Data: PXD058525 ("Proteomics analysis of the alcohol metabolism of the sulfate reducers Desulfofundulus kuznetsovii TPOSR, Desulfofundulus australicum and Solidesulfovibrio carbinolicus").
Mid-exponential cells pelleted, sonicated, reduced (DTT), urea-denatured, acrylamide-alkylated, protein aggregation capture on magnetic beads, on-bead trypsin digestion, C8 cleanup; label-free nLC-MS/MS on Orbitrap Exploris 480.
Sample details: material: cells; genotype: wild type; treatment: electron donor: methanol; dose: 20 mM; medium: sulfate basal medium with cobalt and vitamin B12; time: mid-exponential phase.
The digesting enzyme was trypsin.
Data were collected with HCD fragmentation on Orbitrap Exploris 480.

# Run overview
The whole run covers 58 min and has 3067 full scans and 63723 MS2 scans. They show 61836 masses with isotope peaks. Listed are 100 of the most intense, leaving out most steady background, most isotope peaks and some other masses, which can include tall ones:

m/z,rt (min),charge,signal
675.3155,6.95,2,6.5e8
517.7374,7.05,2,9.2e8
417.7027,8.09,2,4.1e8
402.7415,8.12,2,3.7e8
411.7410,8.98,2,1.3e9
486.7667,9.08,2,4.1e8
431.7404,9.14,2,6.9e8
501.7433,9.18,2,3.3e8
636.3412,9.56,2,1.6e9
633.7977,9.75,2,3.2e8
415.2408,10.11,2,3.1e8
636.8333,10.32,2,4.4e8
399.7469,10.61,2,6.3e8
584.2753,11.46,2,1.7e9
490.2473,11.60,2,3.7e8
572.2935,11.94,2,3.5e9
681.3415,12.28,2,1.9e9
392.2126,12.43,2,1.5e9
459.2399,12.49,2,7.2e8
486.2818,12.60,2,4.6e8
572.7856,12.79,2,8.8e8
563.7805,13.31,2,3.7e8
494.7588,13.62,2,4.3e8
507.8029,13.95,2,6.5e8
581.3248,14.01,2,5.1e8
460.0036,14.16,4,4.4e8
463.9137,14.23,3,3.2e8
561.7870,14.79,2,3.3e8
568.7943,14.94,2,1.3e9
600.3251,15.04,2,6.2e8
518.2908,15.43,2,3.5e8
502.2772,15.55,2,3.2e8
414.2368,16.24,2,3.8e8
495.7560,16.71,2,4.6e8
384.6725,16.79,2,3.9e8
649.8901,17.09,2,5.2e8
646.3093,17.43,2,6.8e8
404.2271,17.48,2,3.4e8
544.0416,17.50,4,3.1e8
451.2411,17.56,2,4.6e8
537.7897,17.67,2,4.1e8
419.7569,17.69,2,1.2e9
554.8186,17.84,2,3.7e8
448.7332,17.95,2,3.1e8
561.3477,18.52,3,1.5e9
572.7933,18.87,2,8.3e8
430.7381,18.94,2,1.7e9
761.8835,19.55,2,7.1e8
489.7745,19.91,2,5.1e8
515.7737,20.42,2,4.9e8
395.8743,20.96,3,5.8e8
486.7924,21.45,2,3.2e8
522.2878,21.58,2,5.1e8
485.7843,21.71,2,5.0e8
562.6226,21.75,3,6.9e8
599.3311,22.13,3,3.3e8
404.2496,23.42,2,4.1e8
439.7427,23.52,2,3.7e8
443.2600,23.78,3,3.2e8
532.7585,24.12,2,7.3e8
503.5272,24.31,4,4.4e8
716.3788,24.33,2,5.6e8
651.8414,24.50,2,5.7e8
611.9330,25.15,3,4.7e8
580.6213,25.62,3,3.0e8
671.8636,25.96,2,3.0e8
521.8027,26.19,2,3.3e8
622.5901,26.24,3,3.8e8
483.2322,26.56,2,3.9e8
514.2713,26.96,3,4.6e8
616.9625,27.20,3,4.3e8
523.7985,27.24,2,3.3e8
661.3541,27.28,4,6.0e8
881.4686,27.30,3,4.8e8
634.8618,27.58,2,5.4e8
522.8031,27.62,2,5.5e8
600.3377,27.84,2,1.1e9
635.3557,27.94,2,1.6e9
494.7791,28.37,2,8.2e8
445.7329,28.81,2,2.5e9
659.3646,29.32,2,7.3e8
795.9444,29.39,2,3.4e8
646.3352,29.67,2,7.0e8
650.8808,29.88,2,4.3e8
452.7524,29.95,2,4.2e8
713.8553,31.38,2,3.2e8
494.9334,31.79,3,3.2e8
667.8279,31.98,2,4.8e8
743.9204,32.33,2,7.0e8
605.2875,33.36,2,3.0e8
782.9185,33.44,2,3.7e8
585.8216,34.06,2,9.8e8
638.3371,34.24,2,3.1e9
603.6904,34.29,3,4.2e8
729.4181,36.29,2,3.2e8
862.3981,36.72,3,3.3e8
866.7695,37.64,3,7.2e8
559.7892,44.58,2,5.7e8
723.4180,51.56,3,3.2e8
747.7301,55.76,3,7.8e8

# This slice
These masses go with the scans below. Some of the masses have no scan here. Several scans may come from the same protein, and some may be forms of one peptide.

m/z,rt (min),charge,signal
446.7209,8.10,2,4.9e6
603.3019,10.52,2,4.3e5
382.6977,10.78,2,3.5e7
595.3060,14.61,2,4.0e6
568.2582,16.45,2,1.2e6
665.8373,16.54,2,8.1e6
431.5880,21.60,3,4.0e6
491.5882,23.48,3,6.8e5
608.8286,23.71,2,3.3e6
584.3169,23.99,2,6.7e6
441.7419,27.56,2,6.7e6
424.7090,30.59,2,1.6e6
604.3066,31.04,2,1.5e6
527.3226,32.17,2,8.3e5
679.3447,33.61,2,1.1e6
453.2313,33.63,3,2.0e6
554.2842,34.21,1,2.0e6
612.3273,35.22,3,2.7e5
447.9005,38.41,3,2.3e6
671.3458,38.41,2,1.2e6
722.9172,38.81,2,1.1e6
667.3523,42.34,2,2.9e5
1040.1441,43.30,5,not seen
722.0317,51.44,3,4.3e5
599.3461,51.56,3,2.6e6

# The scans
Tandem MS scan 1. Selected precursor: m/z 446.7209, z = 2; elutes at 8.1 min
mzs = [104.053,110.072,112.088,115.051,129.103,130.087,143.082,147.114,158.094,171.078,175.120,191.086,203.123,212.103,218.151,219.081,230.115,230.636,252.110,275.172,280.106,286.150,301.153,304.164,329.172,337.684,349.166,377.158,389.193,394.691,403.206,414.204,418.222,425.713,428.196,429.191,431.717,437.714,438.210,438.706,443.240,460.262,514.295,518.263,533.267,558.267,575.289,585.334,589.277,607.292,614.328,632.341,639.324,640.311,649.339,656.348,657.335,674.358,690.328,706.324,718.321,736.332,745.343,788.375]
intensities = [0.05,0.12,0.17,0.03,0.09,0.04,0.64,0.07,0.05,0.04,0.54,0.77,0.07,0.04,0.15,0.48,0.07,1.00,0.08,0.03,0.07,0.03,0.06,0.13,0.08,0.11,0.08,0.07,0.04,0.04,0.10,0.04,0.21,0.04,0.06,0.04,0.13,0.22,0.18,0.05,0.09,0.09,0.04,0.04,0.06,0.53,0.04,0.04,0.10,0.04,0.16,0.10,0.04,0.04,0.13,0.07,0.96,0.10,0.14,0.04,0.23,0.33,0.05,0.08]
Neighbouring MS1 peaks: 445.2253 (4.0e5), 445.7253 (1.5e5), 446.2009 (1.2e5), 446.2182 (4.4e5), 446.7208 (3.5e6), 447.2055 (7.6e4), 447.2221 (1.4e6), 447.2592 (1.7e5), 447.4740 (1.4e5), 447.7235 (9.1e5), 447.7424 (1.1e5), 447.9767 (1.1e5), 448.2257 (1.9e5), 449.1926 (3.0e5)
Assigned peaks: {"y1": 175.12, "y2": 304.16, "y3": 460.26, "y4": 575.29, "y5": 674.36, "y5^2": 337.68, "y6^2": 403.21, "b2": 219.08, "b5": 589.28, "b6": 718.32, "y1-17": 158.09, "y2-18": 286.15, "y3-17": 443.24, "y4-17": 558.27, "y5-18": 656.35, "y5-17": 657.34, "y5-17^2": 329.17, "y6-17": 788.38, "y6-17^2": 394.69, "a2": 191.09, "a6": 690.33, "parent-18^2": 437.71, "parent-17^2": 438.21, "Imm-M": 104.05, "Imm-R-17": 112.09}
Proposed peptides:
  SMVDRER | 0.99
Source protein: Cell shape-determining protein MreB (mreB, A0A4P6HJF6, Solidesulfovibrio carbinolicus)

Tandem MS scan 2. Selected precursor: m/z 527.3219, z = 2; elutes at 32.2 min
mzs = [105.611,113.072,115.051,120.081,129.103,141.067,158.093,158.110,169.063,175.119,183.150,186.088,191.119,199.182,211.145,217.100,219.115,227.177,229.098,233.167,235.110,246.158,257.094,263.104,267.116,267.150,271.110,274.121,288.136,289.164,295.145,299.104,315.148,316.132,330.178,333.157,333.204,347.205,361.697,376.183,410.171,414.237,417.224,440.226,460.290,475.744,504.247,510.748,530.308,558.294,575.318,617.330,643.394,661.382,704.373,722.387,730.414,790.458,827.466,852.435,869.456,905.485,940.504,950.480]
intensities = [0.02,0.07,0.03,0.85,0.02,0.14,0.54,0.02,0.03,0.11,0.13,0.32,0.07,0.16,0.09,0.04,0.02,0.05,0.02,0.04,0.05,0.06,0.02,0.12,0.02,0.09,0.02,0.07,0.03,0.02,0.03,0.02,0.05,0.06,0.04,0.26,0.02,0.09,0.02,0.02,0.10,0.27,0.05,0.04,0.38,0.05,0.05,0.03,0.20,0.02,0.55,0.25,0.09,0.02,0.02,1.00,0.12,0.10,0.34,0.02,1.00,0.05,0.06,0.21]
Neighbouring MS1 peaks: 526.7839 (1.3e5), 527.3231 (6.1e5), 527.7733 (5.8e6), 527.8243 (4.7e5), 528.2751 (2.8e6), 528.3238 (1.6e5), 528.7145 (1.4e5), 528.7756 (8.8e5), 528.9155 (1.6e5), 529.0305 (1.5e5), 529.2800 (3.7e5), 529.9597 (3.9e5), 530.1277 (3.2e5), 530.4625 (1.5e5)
Assigned peaks: {"y1": 175.12, "y2": 246.16, "y4": 504.25, "y5": 617.33, "y6": 730.41, "y7": 827.47, "y7^2": 414.24, "b2": 227.18, "y1-17": 158.09, "a2": 199.18}
Proposed peptides:
  IIPLLEEAR | 0.99
Source protein: Leucine-binding protein domain-containing protein (C3Y92_09270, A0A4P6HQ90, Solidesulfovibrio carbinolicus)
Likely co-fragmented peptide: FDFILQNR (2+), giving b2 263.10, y2 289.16, b3 410.17, y3 417.22, y4 530.31, y5 643.39, y6 790.46, y7 905.49

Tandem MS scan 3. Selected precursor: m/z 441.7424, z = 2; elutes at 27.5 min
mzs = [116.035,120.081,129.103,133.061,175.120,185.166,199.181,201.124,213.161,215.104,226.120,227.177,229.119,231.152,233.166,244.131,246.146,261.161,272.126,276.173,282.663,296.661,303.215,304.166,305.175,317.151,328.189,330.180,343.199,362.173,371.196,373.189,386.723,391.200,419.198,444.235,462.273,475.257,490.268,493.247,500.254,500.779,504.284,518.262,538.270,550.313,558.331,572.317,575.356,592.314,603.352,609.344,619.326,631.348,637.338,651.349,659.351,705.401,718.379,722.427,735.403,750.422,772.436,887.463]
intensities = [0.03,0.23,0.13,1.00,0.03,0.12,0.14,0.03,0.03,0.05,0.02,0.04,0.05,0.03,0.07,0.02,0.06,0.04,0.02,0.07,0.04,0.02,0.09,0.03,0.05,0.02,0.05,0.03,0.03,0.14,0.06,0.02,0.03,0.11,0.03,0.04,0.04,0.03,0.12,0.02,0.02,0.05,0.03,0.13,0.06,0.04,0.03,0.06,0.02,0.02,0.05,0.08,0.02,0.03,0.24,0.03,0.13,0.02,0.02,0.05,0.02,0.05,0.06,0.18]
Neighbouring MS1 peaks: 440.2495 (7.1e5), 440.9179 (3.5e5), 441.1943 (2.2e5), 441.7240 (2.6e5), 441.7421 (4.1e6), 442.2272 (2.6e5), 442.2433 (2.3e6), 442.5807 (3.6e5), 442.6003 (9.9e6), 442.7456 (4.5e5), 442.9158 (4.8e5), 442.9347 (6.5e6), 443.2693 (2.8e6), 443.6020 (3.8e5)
Assigned peaks: {"y1": 133.06, "y2": 246.15, "y6": 735.40, "b2": 276.17, "b3": 391.20, "b4": 490.27, "b5": 637.34, "b6": 750.42, "y1-17": 116.04, "y2-17": 229.12, "y4-17": 475.26, "y6-17": 718.38, "b3-18": 373.19, "b5-18": 619.33, "a4": 462.27, "a5": 609.34, "a6": 722.43, "int(DV)": 215.10, "int(FI-28)": 233.17, "int(KD)": 244.13, "int(FI)": 261.16, "int(KDV)": 343.20, "int(DVF)": 362.17, "Imm-F": 120.08}
Proposed peptides:
  FKDVFIN | 0.99
Source protein: Cell shape-determining protein MreB (mreB, A0A4P6HJF6, Solidesulfovibrio carbinolicus)
Likely co-fragmented peptide: LIVIDLSGPDKR (3+), giving y1 175.12, b2 227.18, y2 303.22, y5 572.32, y6 659.35, y7 772.44, y8 887.46

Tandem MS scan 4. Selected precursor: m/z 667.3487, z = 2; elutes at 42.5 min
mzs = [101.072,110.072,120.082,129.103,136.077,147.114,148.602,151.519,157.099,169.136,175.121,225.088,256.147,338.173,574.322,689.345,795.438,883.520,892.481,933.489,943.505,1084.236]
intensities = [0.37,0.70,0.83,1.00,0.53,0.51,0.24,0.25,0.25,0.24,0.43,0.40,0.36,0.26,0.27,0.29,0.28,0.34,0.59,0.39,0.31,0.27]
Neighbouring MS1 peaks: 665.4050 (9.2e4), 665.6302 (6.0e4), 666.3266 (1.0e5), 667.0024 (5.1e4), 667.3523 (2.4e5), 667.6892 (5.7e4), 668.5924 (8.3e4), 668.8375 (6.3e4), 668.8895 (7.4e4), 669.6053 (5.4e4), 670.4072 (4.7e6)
Assigned peaks: no assignments
Proposed peptides: unidentified

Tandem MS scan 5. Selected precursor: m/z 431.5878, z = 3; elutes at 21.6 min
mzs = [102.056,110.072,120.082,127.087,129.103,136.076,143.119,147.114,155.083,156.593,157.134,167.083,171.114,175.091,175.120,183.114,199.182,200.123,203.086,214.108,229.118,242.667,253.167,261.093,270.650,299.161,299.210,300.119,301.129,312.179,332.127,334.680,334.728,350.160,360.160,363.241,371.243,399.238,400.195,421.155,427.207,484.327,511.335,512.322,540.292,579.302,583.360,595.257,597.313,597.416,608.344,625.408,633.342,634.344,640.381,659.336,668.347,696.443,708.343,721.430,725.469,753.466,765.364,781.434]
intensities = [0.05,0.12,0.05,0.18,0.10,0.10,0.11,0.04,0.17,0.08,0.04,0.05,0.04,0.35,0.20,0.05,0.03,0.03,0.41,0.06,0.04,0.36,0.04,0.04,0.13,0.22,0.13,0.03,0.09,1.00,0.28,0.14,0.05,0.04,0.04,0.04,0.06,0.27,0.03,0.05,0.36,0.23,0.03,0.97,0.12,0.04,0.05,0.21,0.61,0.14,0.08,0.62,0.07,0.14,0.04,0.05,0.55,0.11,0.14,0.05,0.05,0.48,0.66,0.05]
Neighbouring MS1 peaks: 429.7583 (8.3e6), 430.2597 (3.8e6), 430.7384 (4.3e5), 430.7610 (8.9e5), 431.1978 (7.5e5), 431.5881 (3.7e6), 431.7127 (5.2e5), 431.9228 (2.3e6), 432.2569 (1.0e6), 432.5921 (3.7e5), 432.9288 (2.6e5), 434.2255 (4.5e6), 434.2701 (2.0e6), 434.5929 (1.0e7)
Assigned peaks: {"y1": 175.12, "y2": 312.18, "y2^2": 156.59, "y3": 427.21, "y3^2": 214.11, "y4": 540.29, "y4^2": 270.65, "y5": 597.31, "y5^2": 299.16, "y6": 668.35, "y6^2": 334.68, "y7": 781.43, "b3": 399.24, "b3^2": 200.12, "b4": 512.32, "b5": 625.41, "b6": 696.44, "b7": 753.47, "y5-18": 579.30, "b2-17": 253.17, "b2-17^2": 127.09, "a3": 371.24, "a4": 484.33, "a5": 597.42, "a7": 725.47, "int(GL-28)": 143.12, "int(GL)": 171.11, "int(LD)": 229.12, "Imm-E": 102.06, "Imm-H": 110.07}
Proposed peptides:
  LREILAGLDHR | 0.99
Source protein: 6-carboxy-5,6,7,8-tetrahydropterin synthase (C3Y92_14235, A0A4P6HSG6, Solidesulfovibrio carbinolicus)

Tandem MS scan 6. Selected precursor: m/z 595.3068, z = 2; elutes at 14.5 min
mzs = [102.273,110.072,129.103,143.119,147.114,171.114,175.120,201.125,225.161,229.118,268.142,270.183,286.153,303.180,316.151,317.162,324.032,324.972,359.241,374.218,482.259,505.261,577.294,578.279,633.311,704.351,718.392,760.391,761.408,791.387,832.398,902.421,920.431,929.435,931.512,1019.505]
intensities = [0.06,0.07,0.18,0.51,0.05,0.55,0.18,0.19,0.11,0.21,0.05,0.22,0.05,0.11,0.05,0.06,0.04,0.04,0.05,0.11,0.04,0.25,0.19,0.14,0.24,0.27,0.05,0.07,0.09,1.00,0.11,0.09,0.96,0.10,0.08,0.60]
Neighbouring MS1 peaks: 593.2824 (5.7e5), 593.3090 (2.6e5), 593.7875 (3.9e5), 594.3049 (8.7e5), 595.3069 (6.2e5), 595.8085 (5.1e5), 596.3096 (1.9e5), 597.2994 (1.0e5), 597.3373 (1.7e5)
Assigned peaks: {"y1": 175.12, "y3": 303.18, "y4": 374.22, "y5": 505.26, "y6": 633.31, "y6^2": 317.16, "y7": 704.35, "y8": 791.39, "y9": 920.43, "y10": 1019.51, "b2": 171.11, "b3": 270.18, "y3-17": 286.15, "y9-18": 902.42, "a2": 143.12, "int(VE-28)": 201.13, "int(VE)": 229.12, "int(VES)": 316.15}
Proposed peptides:
  AVVESAQMAGAR | 0.99
Source protein: Cell shape-determining protein MreB (mreB, A0A4P6HJF6, Solidesulfovibrio carbinolicus)

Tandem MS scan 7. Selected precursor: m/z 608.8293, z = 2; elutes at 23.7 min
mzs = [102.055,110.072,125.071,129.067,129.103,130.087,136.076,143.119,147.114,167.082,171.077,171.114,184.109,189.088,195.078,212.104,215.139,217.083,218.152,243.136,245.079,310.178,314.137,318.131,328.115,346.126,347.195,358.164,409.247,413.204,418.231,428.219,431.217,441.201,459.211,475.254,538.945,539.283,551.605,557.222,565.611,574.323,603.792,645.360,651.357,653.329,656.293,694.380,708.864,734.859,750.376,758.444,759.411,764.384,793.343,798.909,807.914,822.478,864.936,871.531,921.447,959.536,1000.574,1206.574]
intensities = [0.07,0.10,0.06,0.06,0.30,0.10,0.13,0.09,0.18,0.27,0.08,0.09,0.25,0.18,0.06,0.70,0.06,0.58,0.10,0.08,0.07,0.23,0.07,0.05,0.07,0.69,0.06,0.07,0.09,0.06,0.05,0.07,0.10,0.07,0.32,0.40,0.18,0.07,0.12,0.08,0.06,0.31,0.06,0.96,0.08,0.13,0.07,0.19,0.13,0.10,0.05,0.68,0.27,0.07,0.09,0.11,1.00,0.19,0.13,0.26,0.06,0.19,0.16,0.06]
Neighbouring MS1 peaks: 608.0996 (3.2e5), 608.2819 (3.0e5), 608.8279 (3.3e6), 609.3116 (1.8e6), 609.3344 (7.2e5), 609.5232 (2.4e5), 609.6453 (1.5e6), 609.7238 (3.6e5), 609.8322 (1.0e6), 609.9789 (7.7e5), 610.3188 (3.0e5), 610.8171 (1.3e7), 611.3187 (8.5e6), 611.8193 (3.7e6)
Assigned peaks: {"y1": 147.11, "y2": 218.15, "y3": 347.20, "y4": 418.23, "y5": 475.25, "y6": 574.32, "y7": 645.36, "y8": 758.44, "y9": 871.53, "y10": 1000.57, "b2": 217.08, "b3": 346.13, "b4": 459.21, "y1-18": 129.10, "y1-17": 130.09, "b3-18": 328.12, "b4-18": 441.20, "a2": 189.09, "a3": 318.13, "a4": 431.22, "int(GA)": 129.07, "int(AV-28)": 143.12, "int(AV)": 171.11, "int(EL-28)": 215.14, "int(EL)": 243.14, "int(DE)": 245.08, "int(DEL)": 358.16, "Imm-E": 102.06}
Proposed peptides:
  TDELIAVGAEAK | 0.99
Source protein: Cell shape-determining protein MreB (mreB, A0A4P6HJF6, Solidesulfovibrio carbinolicus)

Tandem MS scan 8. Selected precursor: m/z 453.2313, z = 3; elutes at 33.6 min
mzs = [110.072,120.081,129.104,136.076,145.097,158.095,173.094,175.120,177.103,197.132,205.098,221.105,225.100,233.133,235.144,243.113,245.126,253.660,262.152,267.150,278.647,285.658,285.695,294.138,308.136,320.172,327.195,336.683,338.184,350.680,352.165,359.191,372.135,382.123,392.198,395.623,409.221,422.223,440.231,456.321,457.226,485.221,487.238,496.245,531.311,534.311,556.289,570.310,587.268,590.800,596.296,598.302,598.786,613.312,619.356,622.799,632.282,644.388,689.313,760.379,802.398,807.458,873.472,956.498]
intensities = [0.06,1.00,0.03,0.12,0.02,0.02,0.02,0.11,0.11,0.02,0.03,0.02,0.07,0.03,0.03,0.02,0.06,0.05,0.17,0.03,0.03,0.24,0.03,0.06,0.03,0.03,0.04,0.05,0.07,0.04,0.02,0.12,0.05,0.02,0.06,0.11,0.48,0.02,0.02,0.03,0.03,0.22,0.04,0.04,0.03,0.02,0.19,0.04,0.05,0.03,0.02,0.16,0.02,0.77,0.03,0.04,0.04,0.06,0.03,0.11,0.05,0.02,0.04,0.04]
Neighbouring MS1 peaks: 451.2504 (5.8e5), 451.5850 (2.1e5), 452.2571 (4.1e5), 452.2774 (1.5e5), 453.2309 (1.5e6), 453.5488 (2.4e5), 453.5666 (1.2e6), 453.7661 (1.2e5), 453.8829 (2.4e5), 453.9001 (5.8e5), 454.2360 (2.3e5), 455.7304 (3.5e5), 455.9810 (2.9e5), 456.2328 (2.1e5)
Assigned peaks: {"y1": 175.12, "y2": 262.15, "y3": 409.22, "y4": 556.29, "y4^2": 278.65, "y5": 613.31, "y6": 760.38, "y7": 873.47, "y10^2": 622.80, "b3": 338.18, "b4": 485.22, "b4^2": 243.11, "b5": 598.30, "b7": 802.40, "y1-17": 158.10, "y2-17": 245.13, "y3-17": 392.20, "y8-64": 956.50, "y10-64^2": 590.80, "b3-18": 320.17, "a4": 457.23, "a5": 570.31, "int(FG-28)": 177.10, "int(FG)": 205.10, "int(SH)": 225.10, "int(FGF)": 352.17, "int(SHM(ox))": 372.14, "Imm-H": 110.07, "Imm-F": 120.08}
Proposed peptides:
  LSHM(ox)LFGFFSR | 0.99
Source protein: Nitrate reductase (C3Y92_01875, A0A4P6HHU4, Solidesulfovibrio carbinolicus)

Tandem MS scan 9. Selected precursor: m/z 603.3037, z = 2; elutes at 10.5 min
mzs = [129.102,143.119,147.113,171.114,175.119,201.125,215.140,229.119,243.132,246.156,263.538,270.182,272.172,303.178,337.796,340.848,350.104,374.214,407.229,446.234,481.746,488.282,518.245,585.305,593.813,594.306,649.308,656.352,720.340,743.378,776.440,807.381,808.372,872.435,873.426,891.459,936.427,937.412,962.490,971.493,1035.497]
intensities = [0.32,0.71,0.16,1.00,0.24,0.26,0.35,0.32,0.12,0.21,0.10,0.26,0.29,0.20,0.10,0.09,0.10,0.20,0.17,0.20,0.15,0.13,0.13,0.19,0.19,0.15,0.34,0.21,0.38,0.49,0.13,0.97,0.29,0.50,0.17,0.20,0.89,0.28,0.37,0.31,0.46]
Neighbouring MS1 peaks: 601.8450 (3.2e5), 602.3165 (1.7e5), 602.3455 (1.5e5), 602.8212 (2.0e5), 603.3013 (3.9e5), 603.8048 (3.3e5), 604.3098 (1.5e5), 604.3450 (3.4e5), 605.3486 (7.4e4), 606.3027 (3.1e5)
Against scan 6, this peptide measures about 15.99 Da heavier. Shared peaks include that scan's b2, b3, y1, y3 and y4. Moved by the same mass: that scan's y6 to 649.31, y7 to 720.34, y8 to 807.38, y9 to 936.43, y10 to 1035.50.
Assigned peaks: {"y1": 175.12, "y2": 246.16, "y3": 303.18, "y4": 374.21, "y6": 649.31, "y7": 720.34, "y8": 807.38, "y9": 936.43, "y10": 1035.50, "y10^2": 518.25, "b2": 171.11, "b3": 270.18, "y7-64": 656.35, "y8-64": 743.38, "y10-64": 971.49, "a2": 143.12, "parent-18^2": 594.31, "int(VE-28)": 201.13, "int(VE)": 229.12}
Proposed peptides:
  AVVESAQM(ox)AGAR | 0.99
Source protein: Cell shape-determining protein MreB (mreB, A0A4P6HJF6, Solidesulfovibrio carbinolicus)

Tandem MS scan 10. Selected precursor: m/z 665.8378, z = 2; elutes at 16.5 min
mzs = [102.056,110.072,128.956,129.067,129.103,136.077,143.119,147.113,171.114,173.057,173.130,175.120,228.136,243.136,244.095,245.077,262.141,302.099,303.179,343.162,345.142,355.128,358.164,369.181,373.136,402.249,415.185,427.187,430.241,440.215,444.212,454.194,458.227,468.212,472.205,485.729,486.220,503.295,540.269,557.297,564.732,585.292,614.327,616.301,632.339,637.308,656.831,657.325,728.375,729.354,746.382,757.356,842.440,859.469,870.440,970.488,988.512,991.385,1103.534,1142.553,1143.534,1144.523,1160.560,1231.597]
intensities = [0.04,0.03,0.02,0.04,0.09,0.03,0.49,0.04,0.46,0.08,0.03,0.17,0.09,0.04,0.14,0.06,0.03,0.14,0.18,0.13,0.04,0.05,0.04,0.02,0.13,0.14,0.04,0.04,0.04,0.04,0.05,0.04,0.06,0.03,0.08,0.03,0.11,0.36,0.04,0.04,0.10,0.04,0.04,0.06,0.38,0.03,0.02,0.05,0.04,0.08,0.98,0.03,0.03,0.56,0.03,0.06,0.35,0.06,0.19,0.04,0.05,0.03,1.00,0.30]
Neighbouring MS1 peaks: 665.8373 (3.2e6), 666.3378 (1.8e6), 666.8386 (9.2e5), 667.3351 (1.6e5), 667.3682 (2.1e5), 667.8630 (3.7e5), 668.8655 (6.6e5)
Assigned peaks: {"y1": 175.12, "y2": 303.18, "y3": 402.25, "y4": 503.30, "y5": 632.34, "y6": 746.38, "y7": 859.47, "y7^2": 430.24, "y8": 988.51, "y9": 1103.53, "y10": 1160.56, "y11": 1231.60, "y11^2": 616.30, "b2": 171.11, "b3": 228.14, "b4": 343.16, "b5": 472.21, "b6": 585.29, "y5-18": 614.33, "y6-18": 728.38, "y6-17": 729.35, "y7-17": 842.44, "y10-18": 1142.55, "y10-17": 1143.53, "b5-18": 454.19, "a2": 143.12, "a5": 444.21, "a6": 557.30, "parent-18^2": 656.83, "parent-17^2": 657.33, "int(AG)": 129.07, "int(GD)": 173.06, "int(EL)": 243.14, "int(NE)": 244.10, "int(DE)": 245.08, "int(GDE)": 302.10, "int(NET)": 345.14, "int(DEL)": 358.16, "int(AGDE)": 373.14, "int(GDEL)": 415.19, "int(LNET)": 458.23, "int(ELNE)": 486.22, "Imm-E": 102.06}
Proposed peptides:
  VAGDELNETVQR | 0.99
Source protein: Cell shape-determining protein MreB (mreB, A0A4P6HJF6, Solidesulfovibrio carbinolicus)

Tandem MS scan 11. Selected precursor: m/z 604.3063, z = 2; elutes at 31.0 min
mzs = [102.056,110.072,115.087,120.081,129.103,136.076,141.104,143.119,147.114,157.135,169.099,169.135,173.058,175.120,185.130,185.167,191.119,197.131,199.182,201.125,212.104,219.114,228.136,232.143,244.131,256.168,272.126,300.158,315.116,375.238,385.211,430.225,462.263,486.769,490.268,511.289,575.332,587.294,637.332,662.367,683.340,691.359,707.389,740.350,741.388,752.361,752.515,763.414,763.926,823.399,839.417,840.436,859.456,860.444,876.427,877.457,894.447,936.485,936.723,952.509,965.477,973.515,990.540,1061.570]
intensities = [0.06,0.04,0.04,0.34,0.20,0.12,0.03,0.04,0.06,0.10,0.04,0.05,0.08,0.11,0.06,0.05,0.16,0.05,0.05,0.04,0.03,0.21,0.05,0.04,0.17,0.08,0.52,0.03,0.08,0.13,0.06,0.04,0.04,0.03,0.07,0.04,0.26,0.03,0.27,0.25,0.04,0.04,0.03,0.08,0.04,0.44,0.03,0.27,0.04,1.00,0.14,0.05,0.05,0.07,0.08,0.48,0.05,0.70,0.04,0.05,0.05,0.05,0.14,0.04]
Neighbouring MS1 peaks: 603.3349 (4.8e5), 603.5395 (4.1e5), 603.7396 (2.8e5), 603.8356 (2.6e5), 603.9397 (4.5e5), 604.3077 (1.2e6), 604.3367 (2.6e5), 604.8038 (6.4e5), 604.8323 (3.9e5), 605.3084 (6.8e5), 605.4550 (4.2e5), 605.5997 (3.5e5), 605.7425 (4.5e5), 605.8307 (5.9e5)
Assigned peaks: {"y1": 175.12, "y3": 375.24, "y4": 490.27, "y5": 637.33, "y6": 752.36, "y7": 823.40, "y8": 936.49, "b2": 173.06, "b3": 272.13, "b4": 385.21, "a3": 244.13, "int(IA-28)": 157.14, "int(IA)": 185.13, "int(VT)": 201.13, "int(IAD)": 300.16, "Imm-F": 120.08}
Proposed peptides:
  DGVIADFDVTR | 0.99
Source protein: Cell shape-determining protein MreB (mreB, A0A4P6HJF6, Solidesulfovibrio carbinolicus)
Likely co-fragmented peptide: FAINTSPFVGR (2+), giving b2 219.11, y2 232.14, y5 575.33, y6 662.37, y7 763.41, y8 877.46, y9 990.54

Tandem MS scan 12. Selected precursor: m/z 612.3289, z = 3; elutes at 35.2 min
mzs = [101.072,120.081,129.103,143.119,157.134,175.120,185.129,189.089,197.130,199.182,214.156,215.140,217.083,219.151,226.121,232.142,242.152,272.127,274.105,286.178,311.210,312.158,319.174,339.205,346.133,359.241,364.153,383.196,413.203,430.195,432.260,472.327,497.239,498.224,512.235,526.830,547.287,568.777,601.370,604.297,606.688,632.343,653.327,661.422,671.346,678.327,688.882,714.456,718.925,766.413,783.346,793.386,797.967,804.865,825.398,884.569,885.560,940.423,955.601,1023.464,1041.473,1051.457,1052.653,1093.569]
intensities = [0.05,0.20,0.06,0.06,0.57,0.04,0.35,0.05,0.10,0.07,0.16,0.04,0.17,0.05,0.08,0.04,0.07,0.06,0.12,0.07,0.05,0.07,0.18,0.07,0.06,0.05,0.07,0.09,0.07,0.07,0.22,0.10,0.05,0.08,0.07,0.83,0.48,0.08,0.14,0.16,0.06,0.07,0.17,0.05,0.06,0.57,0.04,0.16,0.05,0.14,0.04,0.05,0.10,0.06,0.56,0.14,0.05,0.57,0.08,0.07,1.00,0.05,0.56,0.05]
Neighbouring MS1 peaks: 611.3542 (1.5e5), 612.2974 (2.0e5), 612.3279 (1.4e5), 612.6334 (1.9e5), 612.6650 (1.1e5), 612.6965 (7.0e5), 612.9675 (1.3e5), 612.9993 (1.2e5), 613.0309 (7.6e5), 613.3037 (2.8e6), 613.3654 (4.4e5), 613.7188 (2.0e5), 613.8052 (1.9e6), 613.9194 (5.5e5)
Assigned peaks: {"y1": 175.12, "y2": 232.14, "y5^2": 319.17, "y10": 1093.57, "y10^2": 547.29, "y12^2": 632.34, "y13^2": 688.88, "b2": 217.08, "a2": 189.09}
Proposed peptides:
  TDELIAVGAEAKEYLGR | 0.90
Source protein: Cell shape-determining protein MreB (mreB, A0A4P6HJF6, Solidesulfovibrio carbinolicus)
Likely co-fragmented peptide: ALTDFMDISGR (2+), giving b2 185.13, b3 286.18, y4 432.26, y6 678.33, y7 825.40, y8 940.42, y9 1041.47

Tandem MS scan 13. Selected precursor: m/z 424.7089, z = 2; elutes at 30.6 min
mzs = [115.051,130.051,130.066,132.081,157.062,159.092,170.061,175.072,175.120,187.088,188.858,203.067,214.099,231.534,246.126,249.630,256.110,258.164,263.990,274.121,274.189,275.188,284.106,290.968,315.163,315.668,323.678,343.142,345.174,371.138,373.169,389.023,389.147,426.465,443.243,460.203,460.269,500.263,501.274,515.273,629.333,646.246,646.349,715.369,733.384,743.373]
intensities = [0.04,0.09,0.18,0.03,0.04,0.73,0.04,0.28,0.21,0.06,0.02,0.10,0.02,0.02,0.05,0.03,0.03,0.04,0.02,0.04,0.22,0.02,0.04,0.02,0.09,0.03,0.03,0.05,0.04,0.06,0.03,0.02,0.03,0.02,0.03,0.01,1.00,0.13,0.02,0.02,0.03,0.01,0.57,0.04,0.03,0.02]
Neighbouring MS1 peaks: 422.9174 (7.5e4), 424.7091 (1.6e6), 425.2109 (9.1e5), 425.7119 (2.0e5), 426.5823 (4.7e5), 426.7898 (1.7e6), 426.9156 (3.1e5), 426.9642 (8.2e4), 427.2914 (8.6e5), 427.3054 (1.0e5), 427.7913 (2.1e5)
Assigned peaks: no assignments
Proposed peptides: none found

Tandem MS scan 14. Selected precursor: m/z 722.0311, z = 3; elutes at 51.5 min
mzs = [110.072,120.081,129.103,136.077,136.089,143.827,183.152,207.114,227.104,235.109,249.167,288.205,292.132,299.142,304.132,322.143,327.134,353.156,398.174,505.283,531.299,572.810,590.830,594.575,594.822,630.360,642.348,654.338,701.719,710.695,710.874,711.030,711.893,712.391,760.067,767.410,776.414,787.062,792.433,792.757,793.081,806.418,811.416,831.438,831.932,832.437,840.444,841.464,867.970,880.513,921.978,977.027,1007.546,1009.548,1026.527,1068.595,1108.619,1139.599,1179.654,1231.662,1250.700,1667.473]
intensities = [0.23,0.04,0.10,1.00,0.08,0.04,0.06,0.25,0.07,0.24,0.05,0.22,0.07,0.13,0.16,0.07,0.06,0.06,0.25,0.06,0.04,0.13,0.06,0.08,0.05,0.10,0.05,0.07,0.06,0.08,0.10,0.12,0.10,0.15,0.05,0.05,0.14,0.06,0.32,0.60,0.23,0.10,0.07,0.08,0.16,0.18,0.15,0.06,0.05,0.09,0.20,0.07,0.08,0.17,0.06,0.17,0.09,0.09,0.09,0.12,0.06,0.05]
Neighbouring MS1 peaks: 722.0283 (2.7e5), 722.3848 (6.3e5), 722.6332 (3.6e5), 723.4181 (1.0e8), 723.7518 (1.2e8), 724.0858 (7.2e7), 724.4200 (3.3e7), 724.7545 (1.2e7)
Assigned peaks: {"y2": 288.21, "y5": 630.36, "y7": 880.51, "y8": 1009.55, "y8^2": 505.28, "y9": 1108.62, "y10": 1179.65, "y11": 1250.70, "y13^2": 711.89, "y14^2": 776.41, "y15^2": 840.44, "y16^2": 921.98, "b3": 322.14, "y14-18^2": 767.41, "y15-18^2": 831.44, "y15-17^2": 831.93, "b3-18": 304.13, "int(YQ)": 292.13, "int(YY-28)": 299.14, "int(YY)": 327.13, "Imm-H": 110.07, "Imm-Y": 136.08, "y13^2 iso1": 712.39, "y15-17^2 iso1": 832.44}
Proposed peptides:
  ASYYQETAAAVEHLVQDLR | 0.98
Source protein: Leucine-binding protein domain-containing protein (C3Y92_09270, A0A4P6HQ90, Solidesulfovibrio carbinolicus)
Likely co-fragmented peptide: AYYLPPEVDLIATAHYLEALHMQVK (4+), giving b2 235.11, b3 398.17, y5 642.35, y9 1068.60, y10 1231.66

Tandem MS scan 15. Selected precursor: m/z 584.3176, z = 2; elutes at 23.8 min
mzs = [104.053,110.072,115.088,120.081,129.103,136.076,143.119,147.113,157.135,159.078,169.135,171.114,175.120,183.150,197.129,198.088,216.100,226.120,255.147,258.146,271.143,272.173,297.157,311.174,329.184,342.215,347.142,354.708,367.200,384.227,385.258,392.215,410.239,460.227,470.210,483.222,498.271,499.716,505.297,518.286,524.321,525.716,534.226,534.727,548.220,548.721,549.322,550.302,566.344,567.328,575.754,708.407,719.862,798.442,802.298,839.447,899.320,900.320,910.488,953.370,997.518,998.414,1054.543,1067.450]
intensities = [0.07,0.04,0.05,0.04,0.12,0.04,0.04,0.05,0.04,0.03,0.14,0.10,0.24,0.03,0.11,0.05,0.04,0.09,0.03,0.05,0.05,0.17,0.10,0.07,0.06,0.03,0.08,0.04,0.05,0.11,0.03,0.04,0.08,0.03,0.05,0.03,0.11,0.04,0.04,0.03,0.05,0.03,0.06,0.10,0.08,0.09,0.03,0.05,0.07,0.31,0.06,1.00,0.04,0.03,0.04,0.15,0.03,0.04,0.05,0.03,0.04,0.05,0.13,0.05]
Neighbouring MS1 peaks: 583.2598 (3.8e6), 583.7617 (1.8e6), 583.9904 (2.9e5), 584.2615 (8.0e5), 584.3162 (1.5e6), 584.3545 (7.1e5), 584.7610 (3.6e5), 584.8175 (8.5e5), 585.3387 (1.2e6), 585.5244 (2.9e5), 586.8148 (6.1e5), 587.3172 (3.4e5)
Assigned peaks: {"y1": 175.12, "y2": 272.17, "y4": 498.27, "y6": 708.41, "y6^2": 354.71, "y7": 839.45, "y8": 910.49, "y9": 997.52, "y10": 1054.54, "b2": 171.11, "b3": 258.15, "b4": 329.18, "b5": 460.23, "y2-17": 255.15, "b4-18": 311.17, "a2": 143.12, "int(SA)": 159.08, "int(GSA-18)": 198.09, "int(GSA)": 216.10, "int(GSAM)": 347.14, "Imm-M": 104.05}
Proposed peptides:
  IGSAMPLPEPR | 0.99
Source protein: Cell shape-determining protein MreB (mreB, A0A4P6HJF6, Solidesulfovibrio carbinolicus)

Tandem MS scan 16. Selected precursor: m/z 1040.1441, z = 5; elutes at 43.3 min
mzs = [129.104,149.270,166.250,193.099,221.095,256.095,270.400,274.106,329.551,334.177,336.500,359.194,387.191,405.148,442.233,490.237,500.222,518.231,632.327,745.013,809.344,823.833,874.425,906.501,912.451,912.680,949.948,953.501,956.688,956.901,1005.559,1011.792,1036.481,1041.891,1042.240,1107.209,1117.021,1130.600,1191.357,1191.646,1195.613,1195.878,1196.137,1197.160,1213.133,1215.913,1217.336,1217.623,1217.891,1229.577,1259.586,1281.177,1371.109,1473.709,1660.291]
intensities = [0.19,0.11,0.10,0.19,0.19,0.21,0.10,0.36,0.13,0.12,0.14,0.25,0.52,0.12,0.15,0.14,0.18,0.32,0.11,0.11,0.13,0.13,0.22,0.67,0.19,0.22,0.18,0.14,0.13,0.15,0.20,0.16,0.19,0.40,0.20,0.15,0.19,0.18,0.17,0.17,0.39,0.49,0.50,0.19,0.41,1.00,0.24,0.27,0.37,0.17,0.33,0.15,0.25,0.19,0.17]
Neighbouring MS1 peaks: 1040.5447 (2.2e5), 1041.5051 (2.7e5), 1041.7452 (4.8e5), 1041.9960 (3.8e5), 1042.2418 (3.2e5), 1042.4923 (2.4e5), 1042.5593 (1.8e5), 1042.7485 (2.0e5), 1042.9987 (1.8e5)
Assigned peaks: no assignments
Proposed peptides: unidentified

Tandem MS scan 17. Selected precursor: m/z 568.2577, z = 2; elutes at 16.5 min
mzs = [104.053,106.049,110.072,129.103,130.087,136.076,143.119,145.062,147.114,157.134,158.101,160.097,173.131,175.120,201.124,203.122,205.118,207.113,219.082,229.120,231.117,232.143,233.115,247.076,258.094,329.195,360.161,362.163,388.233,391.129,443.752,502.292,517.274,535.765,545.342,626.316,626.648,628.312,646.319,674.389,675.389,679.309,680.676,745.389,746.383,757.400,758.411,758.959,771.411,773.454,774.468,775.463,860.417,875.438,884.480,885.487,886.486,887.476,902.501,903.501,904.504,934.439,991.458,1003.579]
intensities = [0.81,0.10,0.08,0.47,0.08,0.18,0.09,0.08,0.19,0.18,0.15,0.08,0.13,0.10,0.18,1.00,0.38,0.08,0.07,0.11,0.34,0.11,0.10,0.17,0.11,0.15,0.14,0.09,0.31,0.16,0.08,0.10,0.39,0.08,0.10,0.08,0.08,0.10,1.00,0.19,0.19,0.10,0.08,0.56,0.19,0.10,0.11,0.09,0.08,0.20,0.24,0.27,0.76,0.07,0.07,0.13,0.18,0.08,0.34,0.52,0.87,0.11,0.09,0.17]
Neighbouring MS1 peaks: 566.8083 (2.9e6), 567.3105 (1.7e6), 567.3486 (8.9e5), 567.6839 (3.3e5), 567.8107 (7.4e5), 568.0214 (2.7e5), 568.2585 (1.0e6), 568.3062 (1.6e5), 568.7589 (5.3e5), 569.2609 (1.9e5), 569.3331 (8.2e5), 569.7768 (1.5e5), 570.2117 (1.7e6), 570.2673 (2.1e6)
Assigned peaks: {"y1": 175.12, "y2": 232.14, "y4": 388.23, "y5": 517.27, "y6": 646.32, "y7": 745.39, "y8": 860.42, "y9": 991.46, "b2": 145.06, "b4": 391.13, "y6-18": 628.31, "b3-18": 258.09, "Imm-M": 104.05}
Proposed peptides:
  GSMDVEEGVGR | 0.99
Source protein: Leucine-binding protein domain-containing protein (C3Y92_09270, A0A4P6HQ90, Solidesulfovibrio carbinolicus)

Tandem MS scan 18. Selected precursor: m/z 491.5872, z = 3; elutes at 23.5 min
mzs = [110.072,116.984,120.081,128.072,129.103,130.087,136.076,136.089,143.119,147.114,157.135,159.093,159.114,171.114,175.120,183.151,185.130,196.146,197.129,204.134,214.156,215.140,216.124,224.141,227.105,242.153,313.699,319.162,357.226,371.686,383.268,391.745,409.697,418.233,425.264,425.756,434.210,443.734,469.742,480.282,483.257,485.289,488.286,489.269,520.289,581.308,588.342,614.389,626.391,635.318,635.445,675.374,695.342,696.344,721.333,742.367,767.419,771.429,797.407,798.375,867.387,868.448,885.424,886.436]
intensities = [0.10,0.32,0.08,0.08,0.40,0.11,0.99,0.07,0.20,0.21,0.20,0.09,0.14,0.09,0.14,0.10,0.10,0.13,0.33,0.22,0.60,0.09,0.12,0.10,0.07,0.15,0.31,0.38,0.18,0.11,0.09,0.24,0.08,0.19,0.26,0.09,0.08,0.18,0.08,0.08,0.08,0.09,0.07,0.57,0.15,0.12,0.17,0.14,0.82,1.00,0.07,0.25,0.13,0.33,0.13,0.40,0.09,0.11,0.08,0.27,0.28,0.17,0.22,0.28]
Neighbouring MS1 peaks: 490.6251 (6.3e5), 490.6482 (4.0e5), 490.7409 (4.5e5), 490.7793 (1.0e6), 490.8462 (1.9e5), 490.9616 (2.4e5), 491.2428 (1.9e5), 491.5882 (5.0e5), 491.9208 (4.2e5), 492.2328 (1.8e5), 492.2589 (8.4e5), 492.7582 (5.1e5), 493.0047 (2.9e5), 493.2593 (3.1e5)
Assigned peaks: no assignments
Proposed peptides: no confident match
Seems to contain ions of: RSLYDYSVAVNGK (3+), giving y1 147.11, y2 204.13, b3 357.23, y5 488.29, b4 520.29, b5 635.32, b6 798.38

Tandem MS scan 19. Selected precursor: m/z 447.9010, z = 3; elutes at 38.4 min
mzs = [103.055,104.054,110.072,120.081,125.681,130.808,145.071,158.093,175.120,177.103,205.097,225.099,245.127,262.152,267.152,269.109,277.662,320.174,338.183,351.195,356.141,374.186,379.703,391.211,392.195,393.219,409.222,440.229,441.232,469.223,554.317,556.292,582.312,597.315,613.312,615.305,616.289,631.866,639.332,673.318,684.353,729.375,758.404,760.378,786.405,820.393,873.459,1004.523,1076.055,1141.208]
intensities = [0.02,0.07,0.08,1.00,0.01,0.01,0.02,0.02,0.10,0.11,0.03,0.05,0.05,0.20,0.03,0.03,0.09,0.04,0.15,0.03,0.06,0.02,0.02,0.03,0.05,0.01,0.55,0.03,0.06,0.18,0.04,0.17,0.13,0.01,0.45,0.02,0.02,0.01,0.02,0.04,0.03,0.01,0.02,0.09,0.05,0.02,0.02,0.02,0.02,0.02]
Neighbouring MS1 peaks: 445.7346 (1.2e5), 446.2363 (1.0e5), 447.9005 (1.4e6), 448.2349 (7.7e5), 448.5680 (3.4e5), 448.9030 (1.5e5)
Compared with scan 8, this peptide measures about 15.99 Da lighter. The peaks in common include that scan's b3, y1, y2, y3, y4, y5, y6 and y7. Moved by the same mass: scan 8's b4 to 469.22, b5 to 582.31, b7 to 786.41.
Assigned peaks: {"y1": 175.12, "y2": 262.15, "y3": 409.22, "y4": 556.29, "y5": 613.31, "y6": 760.38, "y7": 873.46, "b3": 338.18, "b4": 469.22, "b5": 582.31, "b6": 729.38, "b7": 786.41, "y1-17": 158.09, "y2-17": 245.13, "y3-18": 391.21, "y3-17": 392.20, "b3-18": 320.17, "a4": 441.23, "a5": 554.32, "a7": 758.40, "int(FG-28)": 177.10, "int(FG)": 205.10, "int(SH)": 225.10, "int(HM)": 269.11, "int(SHM)": 356.14, "Imm-M": 104.05, "Imm-H": 110.07, "Imm-F": 120.08}
Proposed peptides:
  LSHMLFGFFSR | 0.99
Source protein: Nitrate reductase (C3Y92_01875, A0A4P6HHU4, Solidesulfovibrio carbinolicus)

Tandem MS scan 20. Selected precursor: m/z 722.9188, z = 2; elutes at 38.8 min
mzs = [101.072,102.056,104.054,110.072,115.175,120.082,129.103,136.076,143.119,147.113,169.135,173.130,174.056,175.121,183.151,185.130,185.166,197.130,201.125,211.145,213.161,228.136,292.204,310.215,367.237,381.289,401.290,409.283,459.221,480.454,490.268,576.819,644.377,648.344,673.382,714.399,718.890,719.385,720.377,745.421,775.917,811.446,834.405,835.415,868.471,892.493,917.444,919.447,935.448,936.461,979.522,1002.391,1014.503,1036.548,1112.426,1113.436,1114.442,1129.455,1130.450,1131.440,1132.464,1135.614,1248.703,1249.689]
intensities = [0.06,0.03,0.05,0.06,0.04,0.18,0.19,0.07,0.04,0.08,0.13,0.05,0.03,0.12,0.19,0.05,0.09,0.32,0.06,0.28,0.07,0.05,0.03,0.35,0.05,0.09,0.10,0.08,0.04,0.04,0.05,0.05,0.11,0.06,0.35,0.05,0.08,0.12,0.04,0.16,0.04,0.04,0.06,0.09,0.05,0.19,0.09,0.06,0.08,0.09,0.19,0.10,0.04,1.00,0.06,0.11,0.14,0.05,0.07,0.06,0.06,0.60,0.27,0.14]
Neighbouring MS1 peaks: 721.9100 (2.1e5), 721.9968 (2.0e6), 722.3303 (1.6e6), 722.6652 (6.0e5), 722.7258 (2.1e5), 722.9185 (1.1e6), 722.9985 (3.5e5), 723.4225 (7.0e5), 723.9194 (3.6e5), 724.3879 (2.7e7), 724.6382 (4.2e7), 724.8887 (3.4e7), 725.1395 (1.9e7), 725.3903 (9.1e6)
Assigned peaks: {"y1": 175.12, "y3": 401.29, "y6": 644.38, "y7": 745.42, "y8": 892.49, "y9": 979.52, "y9^2": 490.27, "y10": 1036.55, "y11": 1135.61, "y12": 1248.70, "y13^2": 673.38, "b2": 197.13, "b3": 310.22, "b4": 409.28, "b3-18": 292.20, "a2": 169.14, "a4": 381.29, "parent-17^2": 714.40, "int(PL-28)": 183.15, "int(LV-28)": 185.17, "int(PL)": 211.15, "int(LV)": 213.16, "int(PLVG)": 367.24, "Imm-F": 120.08}
Proposed peptides:
  VPLVGSFTGADLLR | 0.99
Source protein: Leucine-binding protein domain-containing protein (C3Y92_09270, A0A4P6HQ90, Solidesulfovibrio carbinolicus)

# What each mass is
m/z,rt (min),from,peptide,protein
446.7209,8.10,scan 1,SMVDRER,mreB
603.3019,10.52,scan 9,AVVESAQM(ox)AGAR,mreB
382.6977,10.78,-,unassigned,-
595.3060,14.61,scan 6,AVVESAQMAGAR,mreB
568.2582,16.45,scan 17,GSMDVEEGVGR,Leucine-binding protein domain-containing protein (A0A4P6HQ90)
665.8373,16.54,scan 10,VAGDELNETVQR,mreB
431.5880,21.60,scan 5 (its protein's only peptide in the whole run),LREILAGLDHR,"6-carboxy-5,6,7,8-tetrahydropterin synthase (A0A4P6HSG6) (rests on one peptide)"
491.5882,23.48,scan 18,unassigned,-
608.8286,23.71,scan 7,TDELIAVGAEAK,mreB
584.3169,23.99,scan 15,IGSAMPLPEPR,mreB
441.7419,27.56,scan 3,FKDVFIN,mreB
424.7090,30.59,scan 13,unassigned,-
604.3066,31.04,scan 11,DGVIADFDVTR,mreB
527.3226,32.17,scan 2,IIPLLEEAR,Leucine-binding protein domain-containing protein (A0A4P6HQ90)
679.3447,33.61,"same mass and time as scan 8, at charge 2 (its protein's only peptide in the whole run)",LSHM(ox)LFGFFSR,Nitrate reductase (A0A4P6HHU4) (rests on one peptide)
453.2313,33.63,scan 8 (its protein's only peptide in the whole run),LSHM(ox)LFGFFSR,Nitrate reductase (A0A4P6HHU4) (rests on one peptide)
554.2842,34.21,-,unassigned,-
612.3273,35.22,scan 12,TDELIAVGAEAKEYLGR,mreB
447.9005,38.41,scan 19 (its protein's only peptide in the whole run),LSHMLFGFFSR,Nitrate reductase (A0A4P6HHU4) (rests on one peptide)
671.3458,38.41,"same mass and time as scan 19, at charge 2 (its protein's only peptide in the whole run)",LSHMLFGFFSR,Nitrate reductase (A0A4P6HHU4) (rests on one peptide)
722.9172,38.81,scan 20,VPLVGSFTGADLLR,Leucine-binding protein domain-containing protein (A0A4P6HQ90)
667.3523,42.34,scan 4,unassigned,-
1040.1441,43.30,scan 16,unassigned,-
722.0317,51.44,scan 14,ASYYQETAAAVEHLVQDLR,Leucine-binding protein domain-containing protein (A0A4P6HQ90)
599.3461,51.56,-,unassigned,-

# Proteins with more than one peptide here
- Scans 1, 3, 6, 7, 9, 10, 11, 12 and 15: 8 peptides of Cell shape-determining protein MreB (mreB, A0A4P6HJF6, Solidesulfovibrio carbinolicus). These scans cover residues 46-62, 75-85, 121-132, 185-196, 218-228 and 328-341 of its 341 residues.
- Scans 2, 14, 17 and 20: 4 peptides of Leucine-binding protein domain-containing protein (C3Y92_09270, A0A4P6HQ90, Solidesulfovibrio carbinolicus). These scans cover residues 132-154, 166-184 and 225-235 of its 439 residues.